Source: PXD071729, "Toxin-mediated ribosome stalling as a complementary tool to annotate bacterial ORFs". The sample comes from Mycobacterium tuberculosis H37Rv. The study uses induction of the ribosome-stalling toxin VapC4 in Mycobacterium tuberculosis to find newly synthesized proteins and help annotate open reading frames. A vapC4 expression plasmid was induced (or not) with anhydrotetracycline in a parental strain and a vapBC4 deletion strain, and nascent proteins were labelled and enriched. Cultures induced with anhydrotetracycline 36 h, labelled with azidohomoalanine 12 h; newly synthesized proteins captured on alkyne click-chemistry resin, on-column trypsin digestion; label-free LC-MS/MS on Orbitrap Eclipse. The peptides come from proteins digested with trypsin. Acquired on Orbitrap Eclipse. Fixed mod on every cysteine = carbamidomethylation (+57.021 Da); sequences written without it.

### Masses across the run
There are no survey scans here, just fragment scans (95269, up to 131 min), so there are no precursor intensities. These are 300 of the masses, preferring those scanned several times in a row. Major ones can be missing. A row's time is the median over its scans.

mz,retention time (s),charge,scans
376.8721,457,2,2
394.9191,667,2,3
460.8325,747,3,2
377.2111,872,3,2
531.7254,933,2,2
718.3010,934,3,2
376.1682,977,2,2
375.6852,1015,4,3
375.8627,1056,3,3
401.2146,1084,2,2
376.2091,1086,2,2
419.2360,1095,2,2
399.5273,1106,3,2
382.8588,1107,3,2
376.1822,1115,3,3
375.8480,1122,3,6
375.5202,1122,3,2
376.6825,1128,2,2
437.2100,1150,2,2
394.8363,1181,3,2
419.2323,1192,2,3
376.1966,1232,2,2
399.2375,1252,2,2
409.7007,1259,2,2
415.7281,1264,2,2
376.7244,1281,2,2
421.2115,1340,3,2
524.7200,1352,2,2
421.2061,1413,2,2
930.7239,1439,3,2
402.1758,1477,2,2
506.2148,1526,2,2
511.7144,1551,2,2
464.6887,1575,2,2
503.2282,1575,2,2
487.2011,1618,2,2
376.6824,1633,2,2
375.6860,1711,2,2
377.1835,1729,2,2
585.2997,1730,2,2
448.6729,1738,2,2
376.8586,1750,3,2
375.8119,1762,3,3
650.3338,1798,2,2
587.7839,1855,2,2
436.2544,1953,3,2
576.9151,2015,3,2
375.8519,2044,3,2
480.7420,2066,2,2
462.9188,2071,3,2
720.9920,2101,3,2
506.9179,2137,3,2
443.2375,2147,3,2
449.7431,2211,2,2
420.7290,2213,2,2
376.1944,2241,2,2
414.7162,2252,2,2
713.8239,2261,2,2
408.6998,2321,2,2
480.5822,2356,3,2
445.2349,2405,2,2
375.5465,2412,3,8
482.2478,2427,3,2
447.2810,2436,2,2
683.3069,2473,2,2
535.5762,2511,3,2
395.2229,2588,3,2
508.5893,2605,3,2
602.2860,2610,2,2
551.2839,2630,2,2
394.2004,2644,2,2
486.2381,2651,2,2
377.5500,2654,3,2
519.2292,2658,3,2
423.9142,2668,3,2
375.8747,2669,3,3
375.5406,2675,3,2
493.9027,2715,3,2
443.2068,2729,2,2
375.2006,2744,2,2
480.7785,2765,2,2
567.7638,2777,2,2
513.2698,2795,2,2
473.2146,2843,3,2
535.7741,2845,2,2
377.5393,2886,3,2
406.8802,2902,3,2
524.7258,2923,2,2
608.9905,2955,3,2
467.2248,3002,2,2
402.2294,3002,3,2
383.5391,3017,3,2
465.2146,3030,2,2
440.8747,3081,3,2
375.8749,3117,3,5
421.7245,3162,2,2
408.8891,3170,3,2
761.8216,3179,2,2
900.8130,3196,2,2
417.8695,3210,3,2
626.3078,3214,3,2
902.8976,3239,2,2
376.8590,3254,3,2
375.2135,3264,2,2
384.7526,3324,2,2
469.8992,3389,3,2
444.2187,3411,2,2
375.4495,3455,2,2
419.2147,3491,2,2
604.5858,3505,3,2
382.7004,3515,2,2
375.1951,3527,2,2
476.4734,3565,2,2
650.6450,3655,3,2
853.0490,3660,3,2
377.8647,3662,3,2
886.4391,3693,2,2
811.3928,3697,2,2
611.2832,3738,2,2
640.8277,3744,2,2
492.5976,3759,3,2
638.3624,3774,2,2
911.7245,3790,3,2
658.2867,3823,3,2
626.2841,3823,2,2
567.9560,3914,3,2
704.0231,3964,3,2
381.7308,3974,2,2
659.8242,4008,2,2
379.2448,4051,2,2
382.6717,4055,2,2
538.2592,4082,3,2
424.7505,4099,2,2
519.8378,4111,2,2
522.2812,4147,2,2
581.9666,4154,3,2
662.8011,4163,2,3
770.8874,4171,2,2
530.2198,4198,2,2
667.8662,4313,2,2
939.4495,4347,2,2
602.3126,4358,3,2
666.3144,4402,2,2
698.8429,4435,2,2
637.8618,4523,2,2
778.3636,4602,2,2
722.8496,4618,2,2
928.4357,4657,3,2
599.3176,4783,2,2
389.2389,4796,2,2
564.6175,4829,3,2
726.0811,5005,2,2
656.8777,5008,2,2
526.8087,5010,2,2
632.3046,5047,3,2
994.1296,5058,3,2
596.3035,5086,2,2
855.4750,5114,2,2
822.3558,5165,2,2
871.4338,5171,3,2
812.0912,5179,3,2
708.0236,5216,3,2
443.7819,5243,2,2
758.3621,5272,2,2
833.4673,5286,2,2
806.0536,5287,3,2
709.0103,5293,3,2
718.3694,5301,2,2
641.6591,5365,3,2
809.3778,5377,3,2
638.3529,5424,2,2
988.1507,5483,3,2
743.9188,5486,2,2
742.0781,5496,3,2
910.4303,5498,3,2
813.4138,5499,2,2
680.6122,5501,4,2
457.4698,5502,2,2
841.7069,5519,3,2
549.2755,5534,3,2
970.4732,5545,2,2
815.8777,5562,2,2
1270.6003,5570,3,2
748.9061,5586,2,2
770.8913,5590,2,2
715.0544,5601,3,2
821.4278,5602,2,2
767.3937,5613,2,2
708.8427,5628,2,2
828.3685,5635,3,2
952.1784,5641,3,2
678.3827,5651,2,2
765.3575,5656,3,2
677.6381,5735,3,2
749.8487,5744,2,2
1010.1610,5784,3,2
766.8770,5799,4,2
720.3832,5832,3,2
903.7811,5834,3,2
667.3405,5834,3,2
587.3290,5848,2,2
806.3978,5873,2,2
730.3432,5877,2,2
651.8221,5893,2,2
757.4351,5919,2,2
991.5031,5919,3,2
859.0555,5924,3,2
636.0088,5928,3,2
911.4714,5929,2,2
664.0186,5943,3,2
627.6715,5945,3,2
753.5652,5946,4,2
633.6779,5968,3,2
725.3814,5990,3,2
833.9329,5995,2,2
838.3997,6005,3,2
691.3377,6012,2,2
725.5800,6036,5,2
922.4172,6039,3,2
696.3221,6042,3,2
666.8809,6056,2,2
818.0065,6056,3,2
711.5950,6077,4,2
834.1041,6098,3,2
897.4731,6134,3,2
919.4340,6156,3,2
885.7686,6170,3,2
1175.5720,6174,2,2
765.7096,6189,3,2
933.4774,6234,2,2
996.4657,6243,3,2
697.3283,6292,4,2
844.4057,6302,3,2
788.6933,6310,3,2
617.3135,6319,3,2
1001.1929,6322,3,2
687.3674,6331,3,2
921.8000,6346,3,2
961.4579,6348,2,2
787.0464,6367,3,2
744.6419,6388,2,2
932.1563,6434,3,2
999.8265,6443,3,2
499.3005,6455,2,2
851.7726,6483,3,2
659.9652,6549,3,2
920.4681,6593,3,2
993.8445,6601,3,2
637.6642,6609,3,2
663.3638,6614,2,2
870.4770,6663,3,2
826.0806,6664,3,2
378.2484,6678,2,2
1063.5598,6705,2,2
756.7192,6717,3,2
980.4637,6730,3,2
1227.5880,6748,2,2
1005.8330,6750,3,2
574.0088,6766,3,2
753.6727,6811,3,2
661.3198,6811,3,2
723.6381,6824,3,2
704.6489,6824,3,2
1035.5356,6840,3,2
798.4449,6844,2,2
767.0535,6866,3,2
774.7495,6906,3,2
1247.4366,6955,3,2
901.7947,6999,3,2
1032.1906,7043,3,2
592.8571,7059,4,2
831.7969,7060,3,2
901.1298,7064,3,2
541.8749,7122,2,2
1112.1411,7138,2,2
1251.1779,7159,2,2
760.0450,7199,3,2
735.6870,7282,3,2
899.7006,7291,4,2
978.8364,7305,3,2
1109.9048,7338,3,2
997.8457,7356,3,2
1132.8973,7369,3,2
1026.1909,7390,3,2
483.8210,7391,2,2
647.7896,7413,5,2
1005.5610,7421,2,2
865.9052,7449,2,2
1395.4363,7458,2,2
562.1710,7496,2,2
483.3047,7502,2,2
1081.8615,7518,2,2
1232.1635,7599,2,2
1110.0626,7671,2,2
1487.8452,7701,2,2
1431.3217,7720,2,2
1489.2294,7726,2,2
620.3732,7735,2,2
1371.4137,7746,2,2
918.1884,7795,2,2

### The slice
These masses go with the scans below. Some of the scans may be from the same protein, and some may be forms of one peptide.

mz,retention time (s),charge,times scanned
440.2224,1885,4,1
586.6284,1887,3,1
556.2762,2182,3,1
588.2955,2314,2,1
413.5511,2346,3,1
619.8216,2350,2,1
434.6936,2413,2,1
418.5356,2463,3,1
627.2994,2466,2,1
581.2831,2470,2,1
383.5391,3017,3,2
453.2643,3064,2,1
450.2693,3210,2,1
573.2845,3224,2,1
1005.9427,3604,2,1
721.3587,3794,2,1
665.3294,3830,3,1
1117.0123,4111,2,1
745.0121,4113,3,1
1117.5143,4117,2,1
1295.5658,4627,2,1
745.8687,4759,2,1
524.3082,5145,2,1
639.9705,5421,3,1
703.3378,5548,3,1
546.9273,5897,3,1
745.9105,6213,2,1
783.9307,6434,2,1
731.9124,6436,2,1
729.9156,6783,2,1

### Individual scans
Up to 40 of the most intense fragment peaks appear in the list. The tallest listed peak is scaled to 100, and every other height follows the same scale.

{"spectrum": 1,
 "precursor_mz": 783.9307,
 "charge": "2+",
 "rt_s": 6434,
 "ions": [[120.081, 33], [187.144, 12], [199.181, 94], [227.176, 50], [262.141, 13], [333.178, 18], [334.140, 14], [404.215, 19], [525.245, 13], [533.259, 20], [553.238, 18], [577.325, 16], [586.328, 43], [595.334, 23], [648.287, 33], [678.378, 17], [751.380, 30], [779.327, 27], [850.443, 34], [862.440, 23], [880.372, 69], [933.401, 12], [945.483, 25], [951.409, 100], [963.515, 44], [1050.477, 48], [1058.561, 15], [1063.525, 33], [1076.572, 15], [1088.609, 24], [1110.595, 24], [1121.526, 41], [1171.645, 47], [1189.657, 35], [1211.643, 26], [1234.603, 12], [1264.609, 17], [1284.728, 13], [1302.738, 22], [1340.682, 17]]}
Fragment ions:
| m/z | ion |
|---|---|
| 120.081 | immonium F |
| 199.181 | a2 |
| 227.176 | b2 |
| 586.328 | b5-H2O |
| 751.380 | y6 |
| 850.443 | y7 |
| 1110.595 | y9 |
| 1211.643 | y10 |
| 1340.682 | y11 |
Peptide: LLETFLVNELGYR - very high
Protein: Manganese transport regulator (ideR_2, A0A045JFF4)
Likely co-fragmented peptide: ILTEANHPLVTLVATMDEAADK/3 at m/z 784.74, with y2 262.141, y3 333.178, y4 404.215, y5 533.259, y6 648.287, y7 779.327, y8 880.372, y9 951.409, y10 1050.477, b10 1088.609, b11 1189.657, y12 1264.609, b12 1302.738

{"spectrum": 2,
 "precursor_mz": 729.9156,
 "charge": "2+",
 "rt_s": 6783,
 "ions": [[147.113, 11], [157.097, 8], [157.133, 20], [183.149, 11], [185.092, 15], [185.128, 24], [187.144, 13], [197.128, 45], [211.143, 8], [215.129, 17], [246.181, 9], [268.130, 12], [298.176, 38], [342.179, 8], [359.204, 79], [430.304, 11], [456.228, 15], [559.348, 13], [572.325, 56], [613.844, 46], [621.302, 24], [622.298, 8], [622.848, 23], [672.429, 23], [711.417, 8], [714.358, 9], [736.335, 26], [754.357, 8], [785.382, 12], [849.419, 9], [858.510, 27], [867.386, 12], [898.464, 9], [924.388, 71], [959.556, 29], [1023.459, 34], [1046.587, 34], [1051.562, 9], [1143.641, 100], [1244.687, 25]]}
Fragment ions:
| m/z | ion |
|---|---|
| 147.113 | y1 |
| 157.097 | int(PS-CO) |
| 185.092 | int(PS) |
| 187.144 | a2 |
| 197.128 | b2-H2O |
| 246.181 | y2 |
| 298.176 | b3-H2O |
| 430.304 | y4 |
| 559.348 | y5 |
| 572.325 | y10++ |
| 613.844 | y11-H2O++ |
| 622.848 | y11++ |
| 672.429 | y6 |
| 858.510 | y7 |
| 959.556 | y8 |
| 1046.587 | y9 |
| 1143.641 | y10 |
| 1244.687 | y11 |
Peptide: LTTPSTWLEALVK - very high
Protein: Conserved protein (Rv3210c, O05856)
Likely co-fragmented peptide: ALLPIMNPGGSIVGMDFDPSR/3 at m/z 729.70, with b2 185.128, y3 359.204, y5 621.302, y8 924.388, y9 1023.459, b11 1051.562

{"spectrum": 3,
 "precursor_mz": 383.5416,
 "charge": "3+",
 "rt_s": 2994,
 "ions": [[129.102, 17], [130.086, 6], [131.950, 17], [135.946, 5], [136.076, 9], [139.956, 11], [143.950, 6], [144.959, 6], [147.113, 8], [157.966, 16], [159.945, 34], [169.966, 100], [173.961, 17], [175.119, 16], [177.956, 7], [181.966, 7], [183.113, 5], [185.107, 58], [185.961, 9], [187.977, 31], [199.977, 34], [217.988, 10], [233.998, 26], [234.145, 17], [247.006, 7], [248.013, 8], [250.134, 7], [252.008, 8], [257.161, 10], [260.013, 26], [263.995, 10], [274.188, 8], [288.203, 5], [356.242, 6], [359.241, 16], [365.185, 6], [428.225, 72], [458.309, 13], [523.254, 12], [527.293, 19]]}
Fragment ions:
| m/z | ion |
|---|---|
| 129.102 | y1-H2O |
| 130.086 | y1-NH3 |
| 147.113 | y1 |
| 234.145 | y2 |
| 365.185 | y3 |
| 428.225 | b4 |
| 523.254 | y5 |
| 527.293 | b5 |
Peptide: RGVDVVSAMSK - very high
Protein: Conserved protein (Rv3210c, O05856)

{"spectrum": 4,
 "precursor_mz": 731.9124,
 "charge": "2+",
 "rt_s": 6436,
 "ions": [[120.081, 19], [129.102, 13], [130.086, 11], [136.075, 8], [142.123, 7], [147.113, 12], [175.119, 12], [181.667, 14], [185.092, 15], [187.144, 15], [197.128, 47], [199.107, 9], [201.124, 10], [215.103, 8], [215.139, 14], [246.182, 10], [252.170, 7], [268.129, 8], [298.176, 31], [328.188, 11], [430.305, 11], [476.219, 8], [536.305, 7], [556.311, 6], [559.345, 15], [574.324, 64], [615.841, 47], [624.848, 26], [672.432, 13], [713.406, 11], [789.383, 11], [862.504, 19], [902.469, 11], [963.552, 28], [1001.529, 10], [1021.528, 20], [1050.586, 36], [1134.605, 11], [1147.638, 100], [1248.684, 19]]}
Relative to scan 2, the neutral mass is about 3.99 Da heavier. The peaks in common include scan 2's y1, y2, y4, y5 and y6. Moved by the same mass, divided by the ion's charge: scan 2's y7 to 862.504, y8 to 963.552, y9 to 1050.586, y10 to 1147.638, y10++ to 574.324.
Fragment ions:
| m/z | ion |
|---|---|
| 129.102 | y1-H2O |
| 130.086 | y1-NH3 |
| 147.113 | y1 |
| 185.092 | int(PS) |
| 187.144 | a2 |
| 197.128 | b2-H2O |
| 199.107 | int(TP) |
| 215.139 | b2 |
| 246.182 | y2 |
| 298.176 | b3-H2O |
| 430.305 | y4 |
| 559.345 | y5 |
| 574.324 | y10++ |
| 615.841 | y11-H2O++ |
| 624.848 | y11++ |
| 672.432 | y6 |
| 862.504 | y7 |
| 963.552 | y8 |
| 1050.586 | y9 |
| 1147.638 | y10 |
| 1248.684 | y11 |
Peptide: LTTPSTW(kyn)LEALVK - high
Protein: Conserved protein (Rv3210c, O05856)

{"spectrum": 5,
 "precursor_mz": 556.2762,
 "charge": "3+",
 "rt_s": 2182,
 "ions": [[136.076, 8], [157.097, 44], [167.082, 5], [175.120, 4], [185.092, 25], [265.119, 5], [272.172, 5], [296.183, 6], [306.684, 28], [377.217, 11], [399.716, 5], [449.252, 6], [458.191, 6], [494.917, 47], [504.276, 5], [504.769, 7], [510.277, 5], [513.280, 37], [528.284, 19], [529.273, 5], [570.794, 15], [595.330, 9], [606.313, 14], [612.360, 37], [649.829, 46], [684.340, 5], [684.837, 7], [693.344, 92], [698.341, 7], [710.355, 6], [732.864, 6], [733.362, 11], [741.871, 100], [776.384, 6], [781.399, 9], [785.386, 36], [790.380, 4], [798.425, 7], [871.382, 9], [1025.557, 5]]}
Fragment ions:
| m/z | ion |
|---|---|
| 157.097 | a2 |
| 167.082 | b2-H2O |
| 175.120 | y1 |
| 185.092 | b2 |
| 272.172 | y2 |
| 306.684 | y5++ |
| 399.716 | y7++ |
| 449.252 | y8++ |
| 458.191 | int(PSSAD) |
| 494.917 | y14+++ |
| 504.276 | y9-H2O++ |
| 504.769 | y9-NH3++ |
| 513.280 | y9++ |
| 570.794 | y10++ |
| 595.330 | y5-NH3 |
| 606.313 | y11++ |
| 612.360 | y5 |
| 649.829 | y12++ |
| 684.340 | y13-H2O++ |
| 684.837 | y13-NH3++ |
| 693.344 | y13++ |
| 710.355 | y6-NH3 |
| 732.864 | y14-H2O++ |
| 733.362 | y14-NH3++ |
| 741.871 | y14++ |
| 776.384 | y15-H2O++ |
| 781.399 | y7-NH3 |
| 785.386 | y15++ |
| 798.425 | y7 |
| 1025.557 | y9 |
Peptide: PSPSSADQVADSPRPR - very high
Protein: Conserved protein (Rv3210c, O05856)

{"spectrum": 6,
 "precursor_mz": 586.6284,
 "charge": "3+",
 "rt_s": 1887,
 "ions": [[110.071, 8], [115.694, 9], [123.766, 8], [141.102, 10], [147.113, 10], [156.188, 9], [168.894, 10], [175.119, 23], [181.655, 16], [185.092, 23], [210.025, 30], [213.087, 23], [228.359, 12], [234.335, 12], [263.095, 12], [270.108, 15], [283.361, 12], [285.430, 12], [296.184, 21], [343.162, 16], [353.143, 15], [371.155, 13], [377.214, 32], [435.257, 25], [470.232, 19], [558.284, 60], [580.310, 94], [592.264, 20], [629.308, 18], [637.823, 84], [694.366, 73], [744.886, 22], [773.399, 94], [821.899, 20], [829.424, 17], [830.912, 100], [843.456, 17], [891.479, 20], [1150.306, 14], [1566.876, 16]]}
Fragment ions:
| m/z | ion |
|---|---|
| 110.071 | immonium H |
| 175.119 | y1 |
| 185.092 | a2 |
| 213.087 | b2 |
| 270.108 | b3 |
| 343.162 | a4 |
| 353.143 | b4-H2O |
| 371.155 | b4 |
| 580.310 | y11++ |
| 629.308 | y12-NH3++ |
| 637.823 | y12++ |
| 694.366 | y13++ |
| 744.886 | y14++ |
| 773.399 | y15++ |
| 821.899 | y16-H2O++ |
| 830.912 | y16++ |
| 891.479 | y8-NH3 |
Peptide: PDGTIDGGHPQRPASPR - high
Protein: Probable exodeoxyribonuclease III protein XthA (Exonuclease III) (EXO III) (AP endonuclease VI) (xthA, P96273)

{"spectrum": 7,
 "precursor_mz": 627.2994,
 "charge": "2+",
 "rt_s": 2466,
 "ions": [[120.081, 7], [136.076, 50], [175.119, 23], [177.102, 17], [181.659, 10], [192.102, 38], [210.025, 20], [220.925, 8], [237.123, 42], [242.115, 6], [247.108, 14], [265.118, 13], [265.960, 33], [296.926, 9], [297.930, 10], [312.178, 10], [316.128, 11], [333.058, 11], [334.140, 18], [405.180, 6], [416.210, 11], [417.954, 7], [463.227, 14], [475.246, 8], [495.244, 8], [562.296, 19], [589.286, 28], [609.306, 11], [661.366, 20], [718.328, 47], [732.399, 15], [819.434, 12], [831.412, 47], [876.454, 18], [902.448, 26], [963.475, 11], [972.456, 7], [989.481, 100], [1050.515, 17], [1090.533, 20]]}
Fragment ions:
| m/z | ion |
|---|---|
| 136.076 | immonium Y |
| 175.119 | y1 |
| 237.123 | a2 |
| 247.108 | b2-H2O |
| 265.118 | b2 |
| 312.178 | y2 |
| 334.140 | b3-H2O |
| 405.180 | b4-H2O |
| 416.210 | y6++ |
| 475.246 | y3 |
| 495.244 | y8++ |
| 589.286 | y4 |
| 718.328 | y5 |
| 831.412 | y6 |
| 902.448 | y7 |
| 972.456 | y8-NH3 |
| 989.481 | y8 |
| 1090.533 | y9 |
Peptide: YTSALENYHR - very high
Protein: Conserved protein (Rv3210c, O05856)

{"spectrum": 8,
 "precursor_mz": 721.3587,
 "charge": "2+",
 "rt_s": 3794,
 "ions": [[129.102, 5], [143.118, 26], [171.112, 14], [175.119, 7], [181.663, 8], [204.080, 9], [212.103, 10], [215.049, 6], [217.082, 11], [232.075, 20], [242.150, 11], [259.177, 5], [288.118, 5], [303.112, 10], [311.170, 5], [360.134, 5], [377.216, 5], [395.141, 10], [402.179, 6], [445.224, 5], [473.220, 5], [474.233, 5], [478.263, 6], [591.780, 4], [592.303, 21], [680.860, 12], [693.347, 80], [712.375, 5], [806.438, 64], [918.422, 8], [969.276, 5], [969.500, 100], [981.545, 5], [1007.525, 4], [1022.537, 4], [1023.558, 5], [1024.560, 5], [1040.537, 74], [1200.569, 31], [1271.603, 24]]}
Fragment ions:
| m/z | ion |
|---|---|
| 143.118 | a2 |
| 171.112 | b2 |
| 175.119 | y1 |
| 204.080 | int(AC-CO) |
| 232.075 | int(AC) |
| 242.150 | b3 |
| 303.112 | int(ACA) |
| 377.216 | y3 |
| 395.141 | int(CAY) |
| 402.179 | b4 |
| 445.224 | a5 |
| 473.220 | b5 |
| 478.263 | y4 |
| 591.780 | y10-H2O++ |
| 592.303 | y5 |
| 693.347 | y6 |
| 806.438 | y7 |
| 969.500 | y8 |
| 1022.537 | y9-H2O |
| 1040.537 | y9 |
| 1200.569 | y10 |
| 1271.603 | y11 |
Peptide: GIACAYLTNTTTR - very high
Protein: Haloacid dehalogenase-like hydrolase domain-containing protein 2 (Rv1225c, O33221)

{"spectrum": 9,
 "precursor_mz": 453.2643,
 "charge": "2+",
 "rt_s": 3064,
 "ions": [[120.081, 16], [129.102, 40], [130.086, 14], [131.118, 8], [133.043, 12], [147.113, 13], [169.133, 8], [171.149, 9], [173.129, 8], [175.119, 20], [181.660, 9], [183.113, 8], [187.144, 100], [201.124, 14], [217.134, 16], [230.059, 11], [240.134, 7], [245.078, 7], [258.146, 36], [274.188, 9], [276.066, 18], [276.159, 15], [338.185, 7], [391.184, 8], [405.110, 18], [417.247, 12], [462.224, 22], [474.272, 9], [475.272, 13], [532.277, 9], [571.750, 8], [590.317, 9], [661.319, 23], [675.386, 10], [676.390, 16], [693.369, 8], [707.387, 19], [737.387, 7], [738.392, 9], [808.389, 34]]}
Fragment ions:
| m/z | ion |
|---|---|
| 171.149 | a2 |
| 175.119 | y1 |
| 707.387 | y7 |
Peptide: VVYALGGAR - moderate; else VLQNIYR - very low
More than one peptide fits the precursor and some of the fragments.
Protein: Diacyltrehalose acyltransferase Chp2 (chp2, O50440), if the peptide is right

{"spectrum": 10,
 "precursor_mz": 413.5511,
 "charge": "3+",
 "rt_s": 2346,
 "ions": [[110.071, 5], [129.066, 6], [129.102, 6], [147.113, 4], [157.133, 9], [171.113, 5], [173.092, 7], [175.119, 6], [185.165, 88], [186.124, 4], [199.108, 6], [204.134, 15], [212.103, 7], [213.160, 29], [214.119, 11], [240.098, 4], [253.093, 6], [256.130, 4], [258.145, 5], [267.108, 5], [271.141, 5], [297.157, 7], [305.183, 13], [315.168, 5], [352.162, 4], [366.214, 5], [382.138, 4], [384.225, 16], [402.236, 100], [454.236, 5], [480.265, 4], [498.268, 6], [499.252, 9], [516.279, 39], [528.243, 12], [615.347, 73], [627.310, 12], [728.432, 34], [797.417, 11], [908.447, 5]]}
Fragment ions:
| m/z | ion |
|---|---|
| 110.071 | immonium H |
| 129.102 | y1-H2O |
| 147.113 | y1 |
| 157.133 | a2 |
| 258.145 | y2-H2O |
| 454.236 | y8-H2O++ |
| 499.252 | b5 |
| 528.243 | y4 |
| 627.310 | y5 |
| 797.417 | y7 |
| 908.447 | y8-NH3 |
Peptide: LAEQGLVDHEK - high
Protein: Manganese transport regulator (ideR_2, A0A045JFF4)
Likely co-fragmented peptide: VLVNPTGK/2 at m/z 414.25, with y2 204.134, b2 213.160, y3 305.183, y4 402.236, y5 516.279, y6 615.347, y7 728.432

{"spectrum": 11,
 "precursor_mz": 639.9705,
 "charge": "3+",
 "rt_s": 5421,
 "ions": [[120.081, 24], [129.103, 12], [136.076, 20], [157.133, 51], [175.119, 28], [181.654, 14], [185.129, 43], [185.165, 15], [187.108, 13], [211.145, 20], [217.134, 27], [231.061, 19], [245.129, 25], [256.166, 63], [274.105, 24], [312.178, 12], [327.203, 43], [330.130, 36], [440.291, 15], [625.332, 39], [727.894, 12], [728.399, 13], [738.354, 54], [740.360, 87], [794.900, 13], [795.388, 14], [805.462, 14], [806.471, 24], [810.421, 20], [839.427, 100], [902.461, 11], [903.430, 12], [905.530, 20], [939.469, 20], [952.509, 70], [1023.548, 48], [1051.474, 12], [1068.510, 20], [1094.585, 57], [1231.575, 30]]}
Fragment ions:
| m/z | ion |
|---|---|
| 120.081 | immonium F |
| 136.076 | immonium Y |
| 175.119 | y1 |
| 231.061 | b2 |
| 312.178 | y2 |
| 330.130 | b3 |
| 738.354 | y12++ |
| 794.900 | y13++ |
| 810.421 | y7 |
| 939.469 | y8 |
| 1051.474 | y9-NH3 |
| 1068.510 | y9 |
| 1231.575 | y10 |
Peptide: DDVLPFYEEENAAIHR - very high
Protein: Uncharacterized HTH-type transcriptional regulator Rv0043c (Rv0043c, P9WMG9)
Likely co-fragmented peptide: ALAALVDYTVSR/2 at m/z 639.86, with b2 185.129, b3 256.166, b4 327.203, b5 440.291, y5 625.332, y6 740.360, y7 839.427, y8 952.509, y9 1023.548, y10 1094.585

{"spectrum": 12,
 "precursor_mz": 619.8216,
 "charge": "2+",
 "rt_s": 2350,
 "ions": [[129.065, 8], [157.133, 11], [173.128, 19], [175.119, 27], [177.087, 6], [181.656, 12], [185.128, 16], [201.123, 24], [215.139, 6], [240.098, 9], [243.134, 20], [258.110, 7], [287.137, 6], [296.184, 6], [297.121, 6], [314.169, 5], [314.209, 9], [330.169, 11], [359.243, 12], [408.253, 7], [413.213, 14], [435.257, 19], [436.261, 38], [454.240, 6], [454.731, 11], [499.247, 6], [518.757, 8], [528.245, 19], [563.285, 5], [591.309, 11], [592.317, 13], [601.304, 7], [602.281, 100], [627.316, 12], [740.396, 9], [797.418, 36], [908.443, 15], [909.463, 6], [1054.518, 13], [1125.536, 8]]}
The same neutral mass as scan 10, at another charge and at about the same time. Recurring here: scan 10's b5, y4, y5 and y7.
Fragment ions:
| m/z | ion |
|---|---|
| 157.133 | a2 |
| 185.128 | b2 |
| 314.169 | b3 |
| 413.213 | y3 |
| 454.240 | y8-H2O++ |
| 454.731 | y8-NH3++ |
| 499.247 | b5 |
| 518.757 | y9-H2O++ |
| 528.245 | y4 |
| 563.285 | y10++ |
| 627.316 | y5 |
| 740.396 | y6 |
| 797.418 | y7 |
| 908.443 | y8-NH3 |
| 1054.518 | y9 |
| 1125.536 | y10 |
Peptide: LAEQGLVDHEK - very high
Protein: Manganese transport regulator (ideR_2, A0A045JFF4)

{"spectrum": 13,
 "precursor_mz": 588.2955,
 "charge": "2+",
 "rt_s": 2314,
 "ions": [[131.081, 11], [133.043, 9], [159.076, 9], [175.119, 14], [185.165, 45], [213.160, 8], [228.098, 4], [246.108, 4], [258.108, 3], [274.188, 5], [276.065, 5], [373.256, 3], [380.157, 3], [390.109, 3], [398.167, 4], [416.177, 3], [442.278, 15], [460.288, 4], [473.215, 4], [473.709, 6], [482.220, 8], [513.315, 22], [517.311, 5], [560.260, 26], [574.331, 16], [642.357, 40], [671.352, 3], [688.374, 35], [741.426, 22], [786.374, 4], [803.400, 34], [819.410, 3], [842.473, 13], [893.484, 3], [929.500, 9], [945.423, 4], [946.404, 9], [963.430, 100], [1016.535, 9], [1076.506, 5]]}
Fragment ions:
| m/z | ion |
|---|---|
| 133.043 | immonium C(cam) |
| 175.119 | y1 |
| 185.165 | a2 |
| 213.160 | b2 |
| 274.188 | y2 |
| 276.065 | int(CD) |
| 373.256 | y3 |
| 390.109 | int(CDN) |
| 442.278 | y4-H2O |
| 460.288 | y4 |
| 473.215 | y9-H2O++ |
| 473.709 | y9-NH3++ |
| 482.220 | y9++ |
| 517.311 | y5 |
| 574.331 | y6 |
| 671.352 | y7-NH3 |
| 688.374 | y7 |
| 786.374 | y8-NH3 |
| 803.400 | y8 |
| 945.423 | y9-H2O |
| 946.404 | y9-NH3 |
| 963.430 | y9 |
| 1076.506 | y10 |
Peptide: VICDNGGSVVR - very high
Protein: Conserved protein (Rv0911, I6XA34)
Likely co-fragmented peptide: SASSTVEAPVAR/2 at m/z 587.81, with b2 159.076, b3 246.108, y5 513.315, y6 642.357, y7 741.426, y8 842.473, y9 929.500, y10 1016.535

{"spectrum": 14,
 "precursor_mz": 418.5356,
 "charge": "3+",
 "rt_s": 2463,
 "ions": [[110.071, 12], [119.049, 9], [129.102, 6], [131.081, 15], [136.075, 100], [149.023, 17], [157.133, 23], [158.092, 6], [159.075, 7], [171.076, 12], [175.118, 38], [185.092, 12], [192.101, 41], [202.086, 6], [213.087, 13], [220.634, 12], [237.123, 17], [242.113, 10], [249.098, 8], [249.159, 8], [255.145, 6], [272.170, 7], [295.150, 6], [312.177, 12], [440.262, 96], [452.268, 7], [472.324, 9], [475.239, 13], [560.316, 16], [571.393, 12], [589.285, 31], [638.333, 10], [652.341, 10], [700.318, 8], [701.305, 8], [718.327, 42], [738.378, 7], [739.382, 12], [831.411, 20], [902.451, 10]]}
The same neutral mass as scan 7, at another charge and at about the same time. Recurring here: scan 7's y1, y2, y3, y4, y5, y6 and y7.
Fragment ions:
| m/z | ion |
|---|---|
| 110.071 | immonium H |
| 131.081 | int(SA-CO) |
| 136.075 | immonium Y |
| 158.092 | y1-NH3 |
| 159.075 | int(SA) |
| 175.118 | y1 |
| 237.123 | a2 |
| 295.150 | y4++ |
| 312.177 | y2 |
| 475.239 | y3 |
| 589.285 | y4 |
| 700.318 | y5-H2O |
| 701.305 | y5-NH3 |
| 718.327 | y5 |
| 831.411 | y6 |
| 902.451 | y7 |
Peptide: YTSALENYHR - very high
Protein: Conserved protein (Rv3210c, O05856)

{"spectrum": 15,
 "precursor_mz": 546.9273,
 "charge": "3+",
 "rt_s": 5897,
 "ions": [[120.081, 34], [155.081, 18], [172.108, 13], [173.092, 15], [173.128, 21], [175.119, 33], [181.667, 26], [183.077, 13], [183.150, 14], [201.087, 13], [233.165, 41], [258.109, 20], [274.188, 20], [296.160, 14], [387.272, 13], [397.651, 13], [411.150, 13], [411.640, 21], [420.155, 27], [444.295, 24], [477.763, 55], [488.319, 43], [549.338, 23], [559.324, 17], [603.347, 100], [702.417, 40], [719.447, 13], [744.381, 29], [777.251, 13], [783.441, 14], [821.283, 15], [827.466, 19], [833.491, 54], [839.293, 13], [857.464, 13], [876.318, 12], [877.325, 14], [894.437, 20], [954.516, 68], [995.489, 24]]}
Fragment ions: nothing assigned
Peptide: not identified

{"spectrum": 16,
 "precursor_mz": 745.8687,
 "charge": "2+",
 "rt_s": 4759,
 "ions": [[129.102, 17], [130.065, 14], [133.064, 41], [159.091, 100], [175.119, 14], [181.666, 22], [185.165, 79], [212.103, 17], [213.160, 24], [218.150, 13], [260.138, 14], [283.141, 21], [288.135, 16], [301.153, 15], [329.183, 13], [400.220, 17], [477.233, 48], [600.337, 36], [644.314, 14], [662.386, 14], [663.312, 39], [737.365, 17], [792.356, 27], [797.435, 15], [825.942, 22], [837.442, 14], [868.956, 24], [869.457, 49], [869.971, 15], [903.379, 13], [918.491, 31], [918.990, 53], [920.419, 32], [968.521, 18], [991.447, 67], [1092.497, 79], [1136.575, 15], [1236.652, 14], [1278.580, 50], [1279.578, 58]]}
Fragment ions:
| m/z | ion |
|---|---|
| 129.102 | y1-H2O |
| 159.091 | immonium W |
| 185.165 | a2 |
| 213.160 | b2 |
| 260.138 | int(WT-CO) |
| 283.141 | int(TAQ-H2O) |
| 288.135 | int(WT) |
| 301.153 | int(TAQ) |
| 477.233 | y4 |
| 663.312 | y5 |
| 737.365 | precursor-NH3++ |
| 792.356 | y6 |
| 903.379 | y7-NH3 |
| 920.419 | y7 |
| 991.447 | y8 |
| 1092.497 | y9 |
| 1278.580 | y10 |
| 1279.578 | y10 isotope |
Peptide: VIWTAQEWSQDK - very high
Protein: Manganese transport regulator (ideR_2, A0A045JFF4)

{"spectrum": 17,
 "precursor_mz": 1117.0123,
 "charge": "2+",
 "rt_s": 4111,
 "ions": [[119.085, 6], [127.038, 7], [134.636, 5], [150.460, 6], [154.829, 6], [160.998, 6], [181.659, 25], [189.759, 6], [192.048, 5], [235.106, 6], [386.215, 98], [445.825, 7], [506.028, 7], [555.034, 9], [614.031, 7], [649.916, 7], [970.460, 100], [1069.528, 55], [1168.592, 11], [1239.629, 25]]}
Fragment ions:
| m/z | ion |
|---|---|
| 235.106 | b2 |
| 386.215 | y4 |
| 970.460 | y10 |
| 1069.528 | y11 |
| 1168.592 | y12 |
| 1239.629 | y13 |
Peptide: AYADAGADCVAVVPATAEDPGGR - high
Protein: Hypothetical oxidoreductase (Rv3093c, O05772)

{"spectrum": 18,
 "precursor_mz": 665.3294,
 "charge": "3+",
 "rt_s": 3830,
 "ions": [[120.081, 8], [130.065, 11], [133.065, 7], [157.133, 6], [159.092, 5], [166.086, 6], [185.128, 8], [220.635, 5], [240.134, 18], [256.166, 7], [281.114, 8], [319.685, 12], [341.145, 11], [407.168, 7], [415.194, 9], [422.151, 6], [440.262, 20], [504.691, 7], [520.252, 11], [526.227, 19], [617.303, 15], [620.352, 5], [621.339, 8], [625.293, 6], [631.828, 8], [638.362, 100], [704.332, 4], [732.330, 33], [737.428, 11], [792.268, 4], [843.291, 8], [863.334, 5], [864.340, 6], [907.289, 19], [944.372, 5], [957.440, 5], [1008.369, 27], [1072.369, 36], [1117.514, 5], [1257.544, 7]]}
Fragment ions:
| m/z | ion |
|---|---|
| 220.635 | y4++ |
| 319.685 | y6++ |
| 341.145 | int(PGAD) |
| 407.168 | b4 |
| 415.194 | b8++ |
| 440.262 | y4 |
| 526.227 | int(PGADGQ) |
| 617.303 | int(PHGDPI) |
| 620.352 | y6-H2O |
| 621.339 | y6-NH3 |
| 631.828 | y13++ |
| 638.362 | y6 |
| 704.332 | a7 |
| 732.330 | b7 |
| 737.428 | y7 |
| 957.440 | b10 |
| 1257.544 | b13 |
Peptide: DPHGDPIPGADGQVPTPPAR - high
Protein: Manganese transport regulator (ideR_2, A0A045JFF4)

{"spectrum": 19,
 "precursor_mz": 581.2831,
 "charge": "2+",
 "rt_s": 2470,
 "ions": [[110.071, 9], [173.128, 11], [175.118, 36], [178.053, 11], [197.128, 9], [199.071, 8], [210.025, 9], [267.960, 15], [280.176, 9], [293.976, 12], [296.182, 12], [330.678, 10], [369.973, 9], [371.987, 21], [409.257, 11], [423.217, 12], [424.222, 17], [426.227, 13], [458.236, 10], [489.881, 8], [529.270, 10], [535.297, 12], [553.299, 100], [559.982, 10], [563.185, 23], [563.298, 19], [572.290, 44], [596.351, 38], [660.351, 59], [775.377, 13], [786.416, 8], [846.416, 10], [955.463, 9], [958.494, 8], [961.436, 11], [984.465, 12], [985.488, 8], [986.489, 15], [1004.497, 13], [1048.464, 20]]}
Fragment ions:
| m/z | ion |
|---|---|
| 173.128 | a2 |
| 175.118 | y1 |
| 330.678 | y5++ |
| 563.298 | y4 |
| 596.351 | y5-CH4SO |
| 660.351 | y5 |
| 775.377 | y6 |
| 846.416 | y7 |
| 961.436 | y8 |
| 1048.464 | y9 |
Peptide: ISDADPQM(ox)LR - very high
Protein: Manganese transport regulator (ideR_2, A0A045JFF4)

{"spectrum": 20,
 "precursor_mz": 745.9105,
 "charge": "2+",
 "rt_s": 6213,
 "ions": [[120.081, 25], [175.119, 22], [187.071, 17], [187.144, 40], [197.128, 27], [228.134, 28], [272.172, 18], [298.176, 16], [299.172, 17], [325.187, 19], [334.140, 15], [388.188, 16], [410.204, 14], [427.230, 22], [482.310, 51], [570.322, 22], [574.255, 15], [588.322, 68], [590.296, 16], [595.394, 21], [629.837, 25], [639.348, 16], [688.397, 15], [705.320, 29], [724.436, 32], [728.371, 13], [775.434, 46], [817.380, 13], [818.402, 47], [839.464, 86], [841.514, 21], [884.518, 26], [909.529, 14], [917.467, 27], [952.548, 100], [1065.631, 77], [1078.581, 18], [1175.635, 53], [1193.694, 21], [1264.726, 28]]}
Fragment ions: nothing assigned
Peptide: none found

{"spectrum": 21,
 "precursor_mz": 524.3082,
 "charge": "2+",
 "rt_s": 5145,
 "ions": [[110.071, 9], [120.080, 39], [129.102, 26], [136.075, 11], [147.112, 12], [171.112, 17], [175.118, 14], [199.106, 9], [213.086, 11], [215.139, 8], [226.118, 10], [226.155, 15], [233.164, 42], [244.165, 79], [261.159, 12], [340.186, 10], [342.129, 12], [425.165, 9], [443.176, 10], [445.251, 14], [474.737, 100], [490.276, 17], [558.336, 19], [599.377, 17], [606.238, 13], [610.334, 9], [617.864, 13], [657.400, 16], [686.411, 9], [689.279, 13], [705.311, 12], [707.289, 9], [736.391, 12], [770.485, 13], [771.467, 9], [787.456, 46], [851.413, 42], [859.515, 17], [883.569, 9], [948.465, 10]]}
Fragment ions:
| m/z | ion |
|---|---|
| 120.080 | immonium F |
| 129.102 | y1-H2O |
| 147.112 | y1 |
| 233.164 | a2 |
| 261.159 | b2 |
| 340.186 | int(PIE) |
| 599.377 | y5 |
| 686.411 | y6 |
| 787.456 | y7 |
Peptide: FLTSPIEIK - very high
Protein: NADPH-ferredoxin reductase FprA (fprA, P9WIQ3)
Likely co-fragmented peptide: LTDDDKLLVLAQAR/3 at m/z 524.30, with y1 175.118, b2 215.139, y4 445.251, y5 558.336, y6 657.400, y7 770.485, y8 883.569

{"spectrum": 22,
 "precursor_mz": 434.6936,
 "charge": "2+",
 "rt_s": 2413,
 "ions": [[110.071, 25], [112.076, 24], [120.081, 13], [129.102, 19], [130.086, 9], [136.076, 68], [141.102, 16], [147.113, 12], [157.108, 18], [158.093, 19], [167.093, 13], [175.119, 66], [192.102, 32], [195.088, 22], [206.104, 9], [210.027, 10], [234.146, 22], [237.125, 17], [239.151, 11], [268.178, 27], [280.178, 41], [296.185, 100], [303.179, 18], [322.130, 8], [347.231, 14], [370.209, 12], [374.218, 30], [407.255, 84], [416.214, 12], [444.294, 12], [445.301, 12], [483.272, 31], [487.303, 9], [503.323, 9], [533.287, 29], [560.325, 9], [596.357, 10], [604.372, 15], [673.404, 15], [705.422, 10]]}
Fragment ions: nothing assigned
Peptide: unassigned

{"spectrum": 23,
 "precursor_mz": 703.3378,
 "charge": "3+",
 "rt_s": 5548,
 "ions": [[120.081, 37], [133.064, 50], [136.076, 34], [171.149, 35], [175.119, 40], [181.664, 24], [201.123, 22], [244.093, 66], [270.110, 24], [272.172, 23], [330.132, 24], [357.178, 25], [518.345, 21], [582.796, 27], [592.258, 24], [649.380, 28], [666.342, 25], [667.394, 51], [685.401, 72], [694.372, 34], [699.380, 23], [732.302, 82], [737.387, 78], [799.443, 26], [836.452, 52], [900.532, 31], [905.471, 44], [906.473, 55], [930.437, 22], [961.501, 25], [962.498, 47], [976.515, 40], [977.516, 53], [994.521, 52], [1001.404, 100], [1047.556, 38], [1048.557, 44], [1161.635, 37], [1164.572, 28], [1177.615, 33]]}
Fragment ions:
| m/z | ion |
|---|---|
| 136.076 | immonium Y |
| 270.110 | int(PGD) |
| 592.258 | b11-H2O++ |
| 666.342 | y5 |
| 732.302 | b6 |
| 737.387 | y6 |
| 836.452 | y7 |
| 976.515 | y9-H2O |
| 994.521 | y9 |
| 1001.404 | b9 |
Peptide: MRADEEPGDLSAVAQDYLK - high
Protein: Manganese transport regulator (ideR_2, A0A045JFF4)

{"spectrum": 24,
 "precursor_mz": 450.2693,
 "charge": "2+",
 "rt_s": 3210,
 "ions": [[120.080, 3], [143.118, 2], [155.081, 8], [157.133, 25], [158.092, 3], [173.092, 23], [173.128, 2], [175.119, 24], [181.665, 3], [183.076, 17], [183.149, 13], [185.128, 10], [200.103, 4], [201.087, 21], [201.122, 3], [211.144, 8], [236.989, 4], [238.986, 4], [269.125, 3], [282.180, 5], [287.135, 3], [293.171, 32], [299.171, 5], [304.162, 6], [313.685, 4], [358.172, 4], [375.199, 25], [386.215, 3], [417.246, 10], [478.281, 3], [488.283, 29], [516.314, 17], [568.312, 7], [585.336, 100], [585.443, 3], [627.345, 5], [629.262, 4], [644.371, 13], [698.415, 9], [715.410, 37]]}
Fragment ions:
| m/z | ion |
|---|---|
| 157.133 | a2 |
| 158.092 | y1-NH3 |
| 175.119 | y1 |
| 185.128 | b2 |
| 287.135 | y2-NH3 |
| 299.171 | int(AQV) |
| 304.162 | y2 |
| 313.685 | y5-H2O++ |
| 417.246 | y3 |
| 516.314 | y4 |
| 627.345 | y5-NH3 |
| 644.371 | y5 |
| 715.410 | y6 |
Peptide: ALAQVIER - very high
Protein: Possible membrane protein (Rv1249c, O50464)
Likely co-fragmented peptide: EALPLAER/2 at m/z 449.75, with b2 201.087, y3 375.199, y4 488.283, y5 585.336, y6 698.415

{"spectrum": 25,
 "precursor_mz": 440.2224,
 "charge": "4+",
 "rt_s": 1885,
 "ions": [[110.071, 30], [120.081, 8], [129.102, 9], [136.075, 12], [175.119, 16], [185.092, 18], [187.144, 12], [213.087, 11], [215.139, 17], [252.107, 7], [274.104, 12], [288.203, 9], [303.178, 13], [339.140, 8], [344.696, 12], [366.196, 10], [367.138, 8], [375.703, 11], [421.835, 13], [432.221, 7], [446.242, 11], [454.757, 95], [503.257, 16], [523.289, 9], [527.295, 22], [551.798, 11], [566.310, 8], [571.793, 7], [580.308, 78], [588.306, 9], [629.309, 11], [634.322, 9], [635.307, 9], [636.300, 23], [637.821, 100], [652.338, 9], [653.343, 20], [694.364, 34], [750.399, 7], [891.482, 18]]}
The same neutral mass as scan 6, in a different charge state and at about the same time. Shared peaks include that scan's b2, y1, y11++, y12++ and y13++.
Fragment ions:
| m/z | ion |
|---|---|
| 110.071 | immonium H |
| 175.119 | y1 |
| 185.092 | a2 |
| 187.144 | int(TI-CO) |
| 213.087 | b2 |
| 215.139 | int(TI) |
| 252.107 | int(GGH) |
| 274.104 | int(DGT) |
| 367.138 | int(DGGH) |
| 446.242 | y8-NH3++ |
| 454.757 | y8++ |
| 523.289 | y9++ |
| 527.295 | y5 |
| 551.798 | y10++ |
| 571.793 | y11-NH3++ |
| 580.308 | y11++ |
| 629.309 | y12-NH3++ |
| 637.821 | y12++ |
| 694.364 | y13++ |
| 891.482 | y8-NH3 |
Peptide: PDGTIDGGHPQRPASPR - very high
Protein: Probable exodeoxyribonuclease III protein XthA (Exonuclease III) (EXO III) (AP endonuclease VI) (xthA, P96273)

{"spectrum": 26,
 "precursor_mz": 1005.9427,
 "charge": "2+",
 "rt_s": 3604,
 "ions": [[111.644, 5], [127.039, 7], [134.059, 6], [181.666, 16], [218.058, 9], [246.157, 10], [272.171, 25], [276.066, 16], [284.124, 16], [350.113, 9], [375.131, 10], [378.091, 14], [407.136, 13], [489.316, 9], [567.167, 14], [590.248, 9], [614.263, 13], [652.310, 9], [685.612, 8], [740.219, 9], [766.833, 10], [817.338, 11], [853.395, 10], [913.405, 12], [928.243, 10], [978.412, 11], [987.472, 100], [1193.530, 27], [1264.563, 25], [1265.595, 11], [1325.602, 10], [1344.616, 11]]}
Fragment ions:
| m/z | ion |
|---|---|
| 276.066 | b2 |
| 284.124 | int(APD) |
| 375.131 | b3 |
| 817.338 | b8 |
| 853.395 | y8 |
| 1193.530 | y12 |
| 1264.563 | y13 |
Peptide: DCVAATQAPDAGAMSASMQK isolated at M+1 - high
Protein: Membrane protein (A4S10_00191, A0A0E8UHZ5)

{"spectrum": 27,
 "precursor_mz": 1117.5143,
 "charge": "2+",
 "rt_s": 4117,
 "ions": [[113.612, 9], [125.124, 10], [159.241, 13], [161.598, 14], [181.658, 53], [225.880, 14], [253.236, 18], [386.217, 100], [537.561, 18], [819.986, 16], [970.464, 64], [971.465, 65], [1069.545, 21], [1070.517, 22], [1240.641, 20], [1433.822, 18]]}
Fragment ions:
| m/z | ion |
|---|---|
| 386.217 | y4 |
| 970.464 | y10 |
| 971.465 | y10 isotope |
| 1069.545 | y11 |
Peptide: AYADAGADCVAVVPATAEDPGGR isolated at M+1 - low
Protein: Hypothetical oxidoreductase (Rv3093c, O05772), if the peptide is right

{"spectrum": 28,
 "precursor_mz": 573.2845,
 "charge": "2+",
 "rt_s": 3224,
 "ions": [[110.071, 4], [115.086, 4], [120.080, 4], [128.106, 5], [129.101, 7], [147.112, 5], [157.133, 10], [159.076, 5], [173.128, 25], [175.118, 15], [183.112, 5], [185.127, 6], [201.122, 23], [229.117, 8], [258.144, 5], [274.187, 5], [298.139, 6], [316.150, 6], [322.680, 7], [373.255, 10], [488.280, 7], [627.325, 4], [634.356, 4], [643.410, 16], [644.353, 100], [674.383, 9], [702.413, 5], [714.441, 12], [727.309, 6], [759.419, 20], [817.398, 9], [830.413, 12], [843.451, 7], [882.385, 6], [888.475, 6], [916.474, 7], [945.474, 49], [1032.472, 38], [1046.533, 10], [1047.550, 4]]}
Relative to scan 19, this peptide measures about 16.00 Da lighter. The peaks in common include that scan's y1. Shifted by that mass, divided by the ion's charge: that scan's y5 to 644.353, y5++ to 322.680, y7 to 830.413, y9 to 1032.472.
Fragment ions:
| m/z | ion |
|---|---|
| 173.128 | a2 |
| 175.118 | y1 |
| 183.112 | b2-H2O |
| 201.122 | b2 |
| 298.139 | b3-H2O |
| 316.150 | b3 |
| 322.680 | y5++ |
| 627.325 | y5-NH3 |
| 644.353 | y5 |
| 830.413 | y7 |
| 1032.472 | y9 |
Peptide: ISDADPQMLR - very high
Protein: Manganese transport regulator (ideR_2, A0A045JFF4)

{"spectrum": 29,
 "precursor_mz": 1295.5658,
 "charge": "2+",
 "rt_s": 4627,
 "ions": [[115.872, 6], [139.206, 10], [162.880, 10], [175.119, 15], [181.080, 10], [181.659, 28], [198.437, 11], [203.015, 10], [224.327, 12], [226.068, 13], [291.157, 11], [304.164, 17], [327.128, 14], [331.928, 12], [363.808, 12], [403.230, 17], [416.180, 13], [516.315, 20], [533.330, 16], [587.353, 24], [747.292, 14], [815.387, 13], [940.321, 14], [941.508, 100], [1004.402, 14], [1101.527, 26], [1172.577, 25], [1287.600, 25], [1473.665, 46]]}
Fragment ions:
| m/z | ion |
|---|---|
| 175.119 | y1 |
| 304.164 | y2 |
| 327.128 | b4-H2O |
| 403.230 | y3 |
| 416.180 | b5 |
| 516.315 | y4 |
| 587.353 | y5 |
| 941.508 | y8 |
| 1101.527 | y9 |
| 1172.577 | y10 |
| 1287.600 | y11 |
| 1473.665 | y13 |
Peptide: AADSAESDAGELGEDACPEQALVER - very high
Protein: Membrane protein (A4S10_00191, A0A0E8UHZ5)

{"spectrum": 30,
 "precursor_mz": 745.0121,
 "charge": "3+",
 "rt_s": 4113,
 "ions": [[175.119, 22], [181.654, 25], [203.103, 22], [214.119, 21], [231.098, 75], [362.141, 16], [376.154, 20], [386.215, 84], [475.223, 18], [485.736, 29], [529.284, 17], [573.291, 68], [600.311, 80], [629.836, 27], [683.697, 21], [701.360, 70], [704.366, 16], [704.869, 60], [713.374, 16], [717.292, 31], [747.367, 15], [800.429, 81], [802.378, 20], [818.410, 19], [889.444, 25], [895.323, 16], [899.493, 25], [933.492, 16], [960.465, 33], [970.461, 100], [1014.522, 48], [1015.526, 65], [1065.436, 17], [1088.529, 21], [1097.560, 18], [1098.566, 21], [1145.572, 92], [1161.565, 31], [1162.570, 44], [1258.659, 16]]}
Fragment ions:
| m/z | ion |
|---|---|
| 175.119 | y1 |
| 386.215 | y4 |
| 485.736 | y10++ |
| 717.292 | b8-H2O |
| 802.378 | y8 |
| 895.323 | b9 |
| 970.461 | y10 |
| 1065.436 | b11 |
Peptide: AYADAGADCVAVVPATAEDPGGR - high
Protein: Hypothetical oxidoreductase (Rv3093c, O05772)

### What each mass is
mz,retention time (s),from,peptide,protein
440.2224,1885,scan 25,PDGTIDGGHPQRPASPR,xthA
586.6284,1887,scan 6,PDGTIDGGHPQRPASPR,xthA
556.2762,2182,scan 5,PSPSSADQVADSPRPR,Conserved protein (O05856)
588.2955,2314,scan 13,VICDNGGSVVR,Conserved protein (I6XA34)
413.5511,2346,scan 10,LAEQGLVDHEK,Manganese transport regulator (A0A045JFF4)
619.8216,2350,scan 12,LAEQGLVDHEK,Manganese transport regulator (A0A045JFF4)
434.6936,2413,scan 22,unknown,-
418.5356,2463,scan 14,YTSALENYHR,Conserved protein (O05856)
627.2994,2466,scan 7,YTSALENYHR,Conserved protein (O05856)
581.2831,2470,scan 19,ISDADPQM(ox)LR,Manganese transport regulator (A0A045JFF4)
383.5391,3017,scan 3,RGVDVVSAMSK,Conserved protein (O05856)
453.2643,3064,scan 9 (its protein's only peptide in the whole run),VVYALGGAR (uncertain),"chp2, if the peptide is right (rests on one peptide)"
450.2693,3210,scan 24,ALAQVIER,Possible membrane protein (O50464)
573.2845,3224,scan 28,ISDADPQMLR,Manganese transport regulator (A0A045JFF4)
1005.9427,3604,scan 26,DCVAATQAPDAGAMSASMQK isolated at M+1,Membrane protein (A0A0E8UHZ5)
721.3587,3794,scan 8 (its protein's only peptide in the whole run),GIACAYLTNTTTR,Haloacid dehalogenase-like hydrolase domain-containing protein 2 (O33221) (rests on one peptide)
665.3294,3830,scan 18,DPHGDPIPGADGQVPTPPAR,Manganese transport regulator (A0A045JFF4)
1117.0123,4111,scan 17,AYADAGADCVAVVPATAEDPGGR,Hypothetical oxidoreductase (O05772)
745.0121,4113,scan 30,AYADAGADCVAVVPATAEDPGGR,Hypothetical oxidoreductase (O05772)
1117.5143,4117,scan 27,AYADAGADCVAVVPATAEDPGGR isolated at M+1 (uncertain),"Hypothetical oxidoreductase (O05772), if the peptide is right"
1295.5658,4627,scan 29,AADSAESDAGELGEDACPEQALVER,Membrane protein (A0A0E8UHZ5)
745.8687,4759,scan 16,VIWTAQEWSQDK,Manganese transport regulator (A0A045JFF4)
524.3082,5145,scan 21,FLTSPIEIK,fprA
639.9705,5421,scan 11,DDVLPFYEEENAAIHR,Rv0043c
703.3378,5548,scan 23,MRADEEPGDLSAVAQDYLK,Manganese transport regulator (A0A045JFF4)
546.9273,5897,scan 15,unknown,-
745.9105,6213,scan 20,unknown,-
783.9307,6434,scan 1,LLETFLVNELGYR,Manganese transport regulator (A0A045JFF4)
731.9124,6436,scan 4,LTTPSTW(kyn)LEALVK,Conserved protein (O05856)
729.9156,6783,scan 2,LTTPSTWLEALVK,Conserved protein (O05856)

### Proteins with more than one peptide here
- Scans 1, 10, 12, 16, 18, 19, 23 and 28: 6 peptides of Manganese transport regulator (ideR_2, A0A045JFF4). These scans cover residues 1-31, 55-65, 88-100, 133-152 and 168-177 of its 228 residues.
- Scans 2, 3, 4, 5, 7 and 14: 4 peptides of Conserved protein (Rv3210c, O05856). These scans cover residues 2-17 and 80-113 of its 231 residues.
- Scans 26 and 29: 2 peptides of Membrane protein (A4S10_00191, A0A0E8UHZ5). These scans cover residues 44-68 and 122-141 of its 235 residues.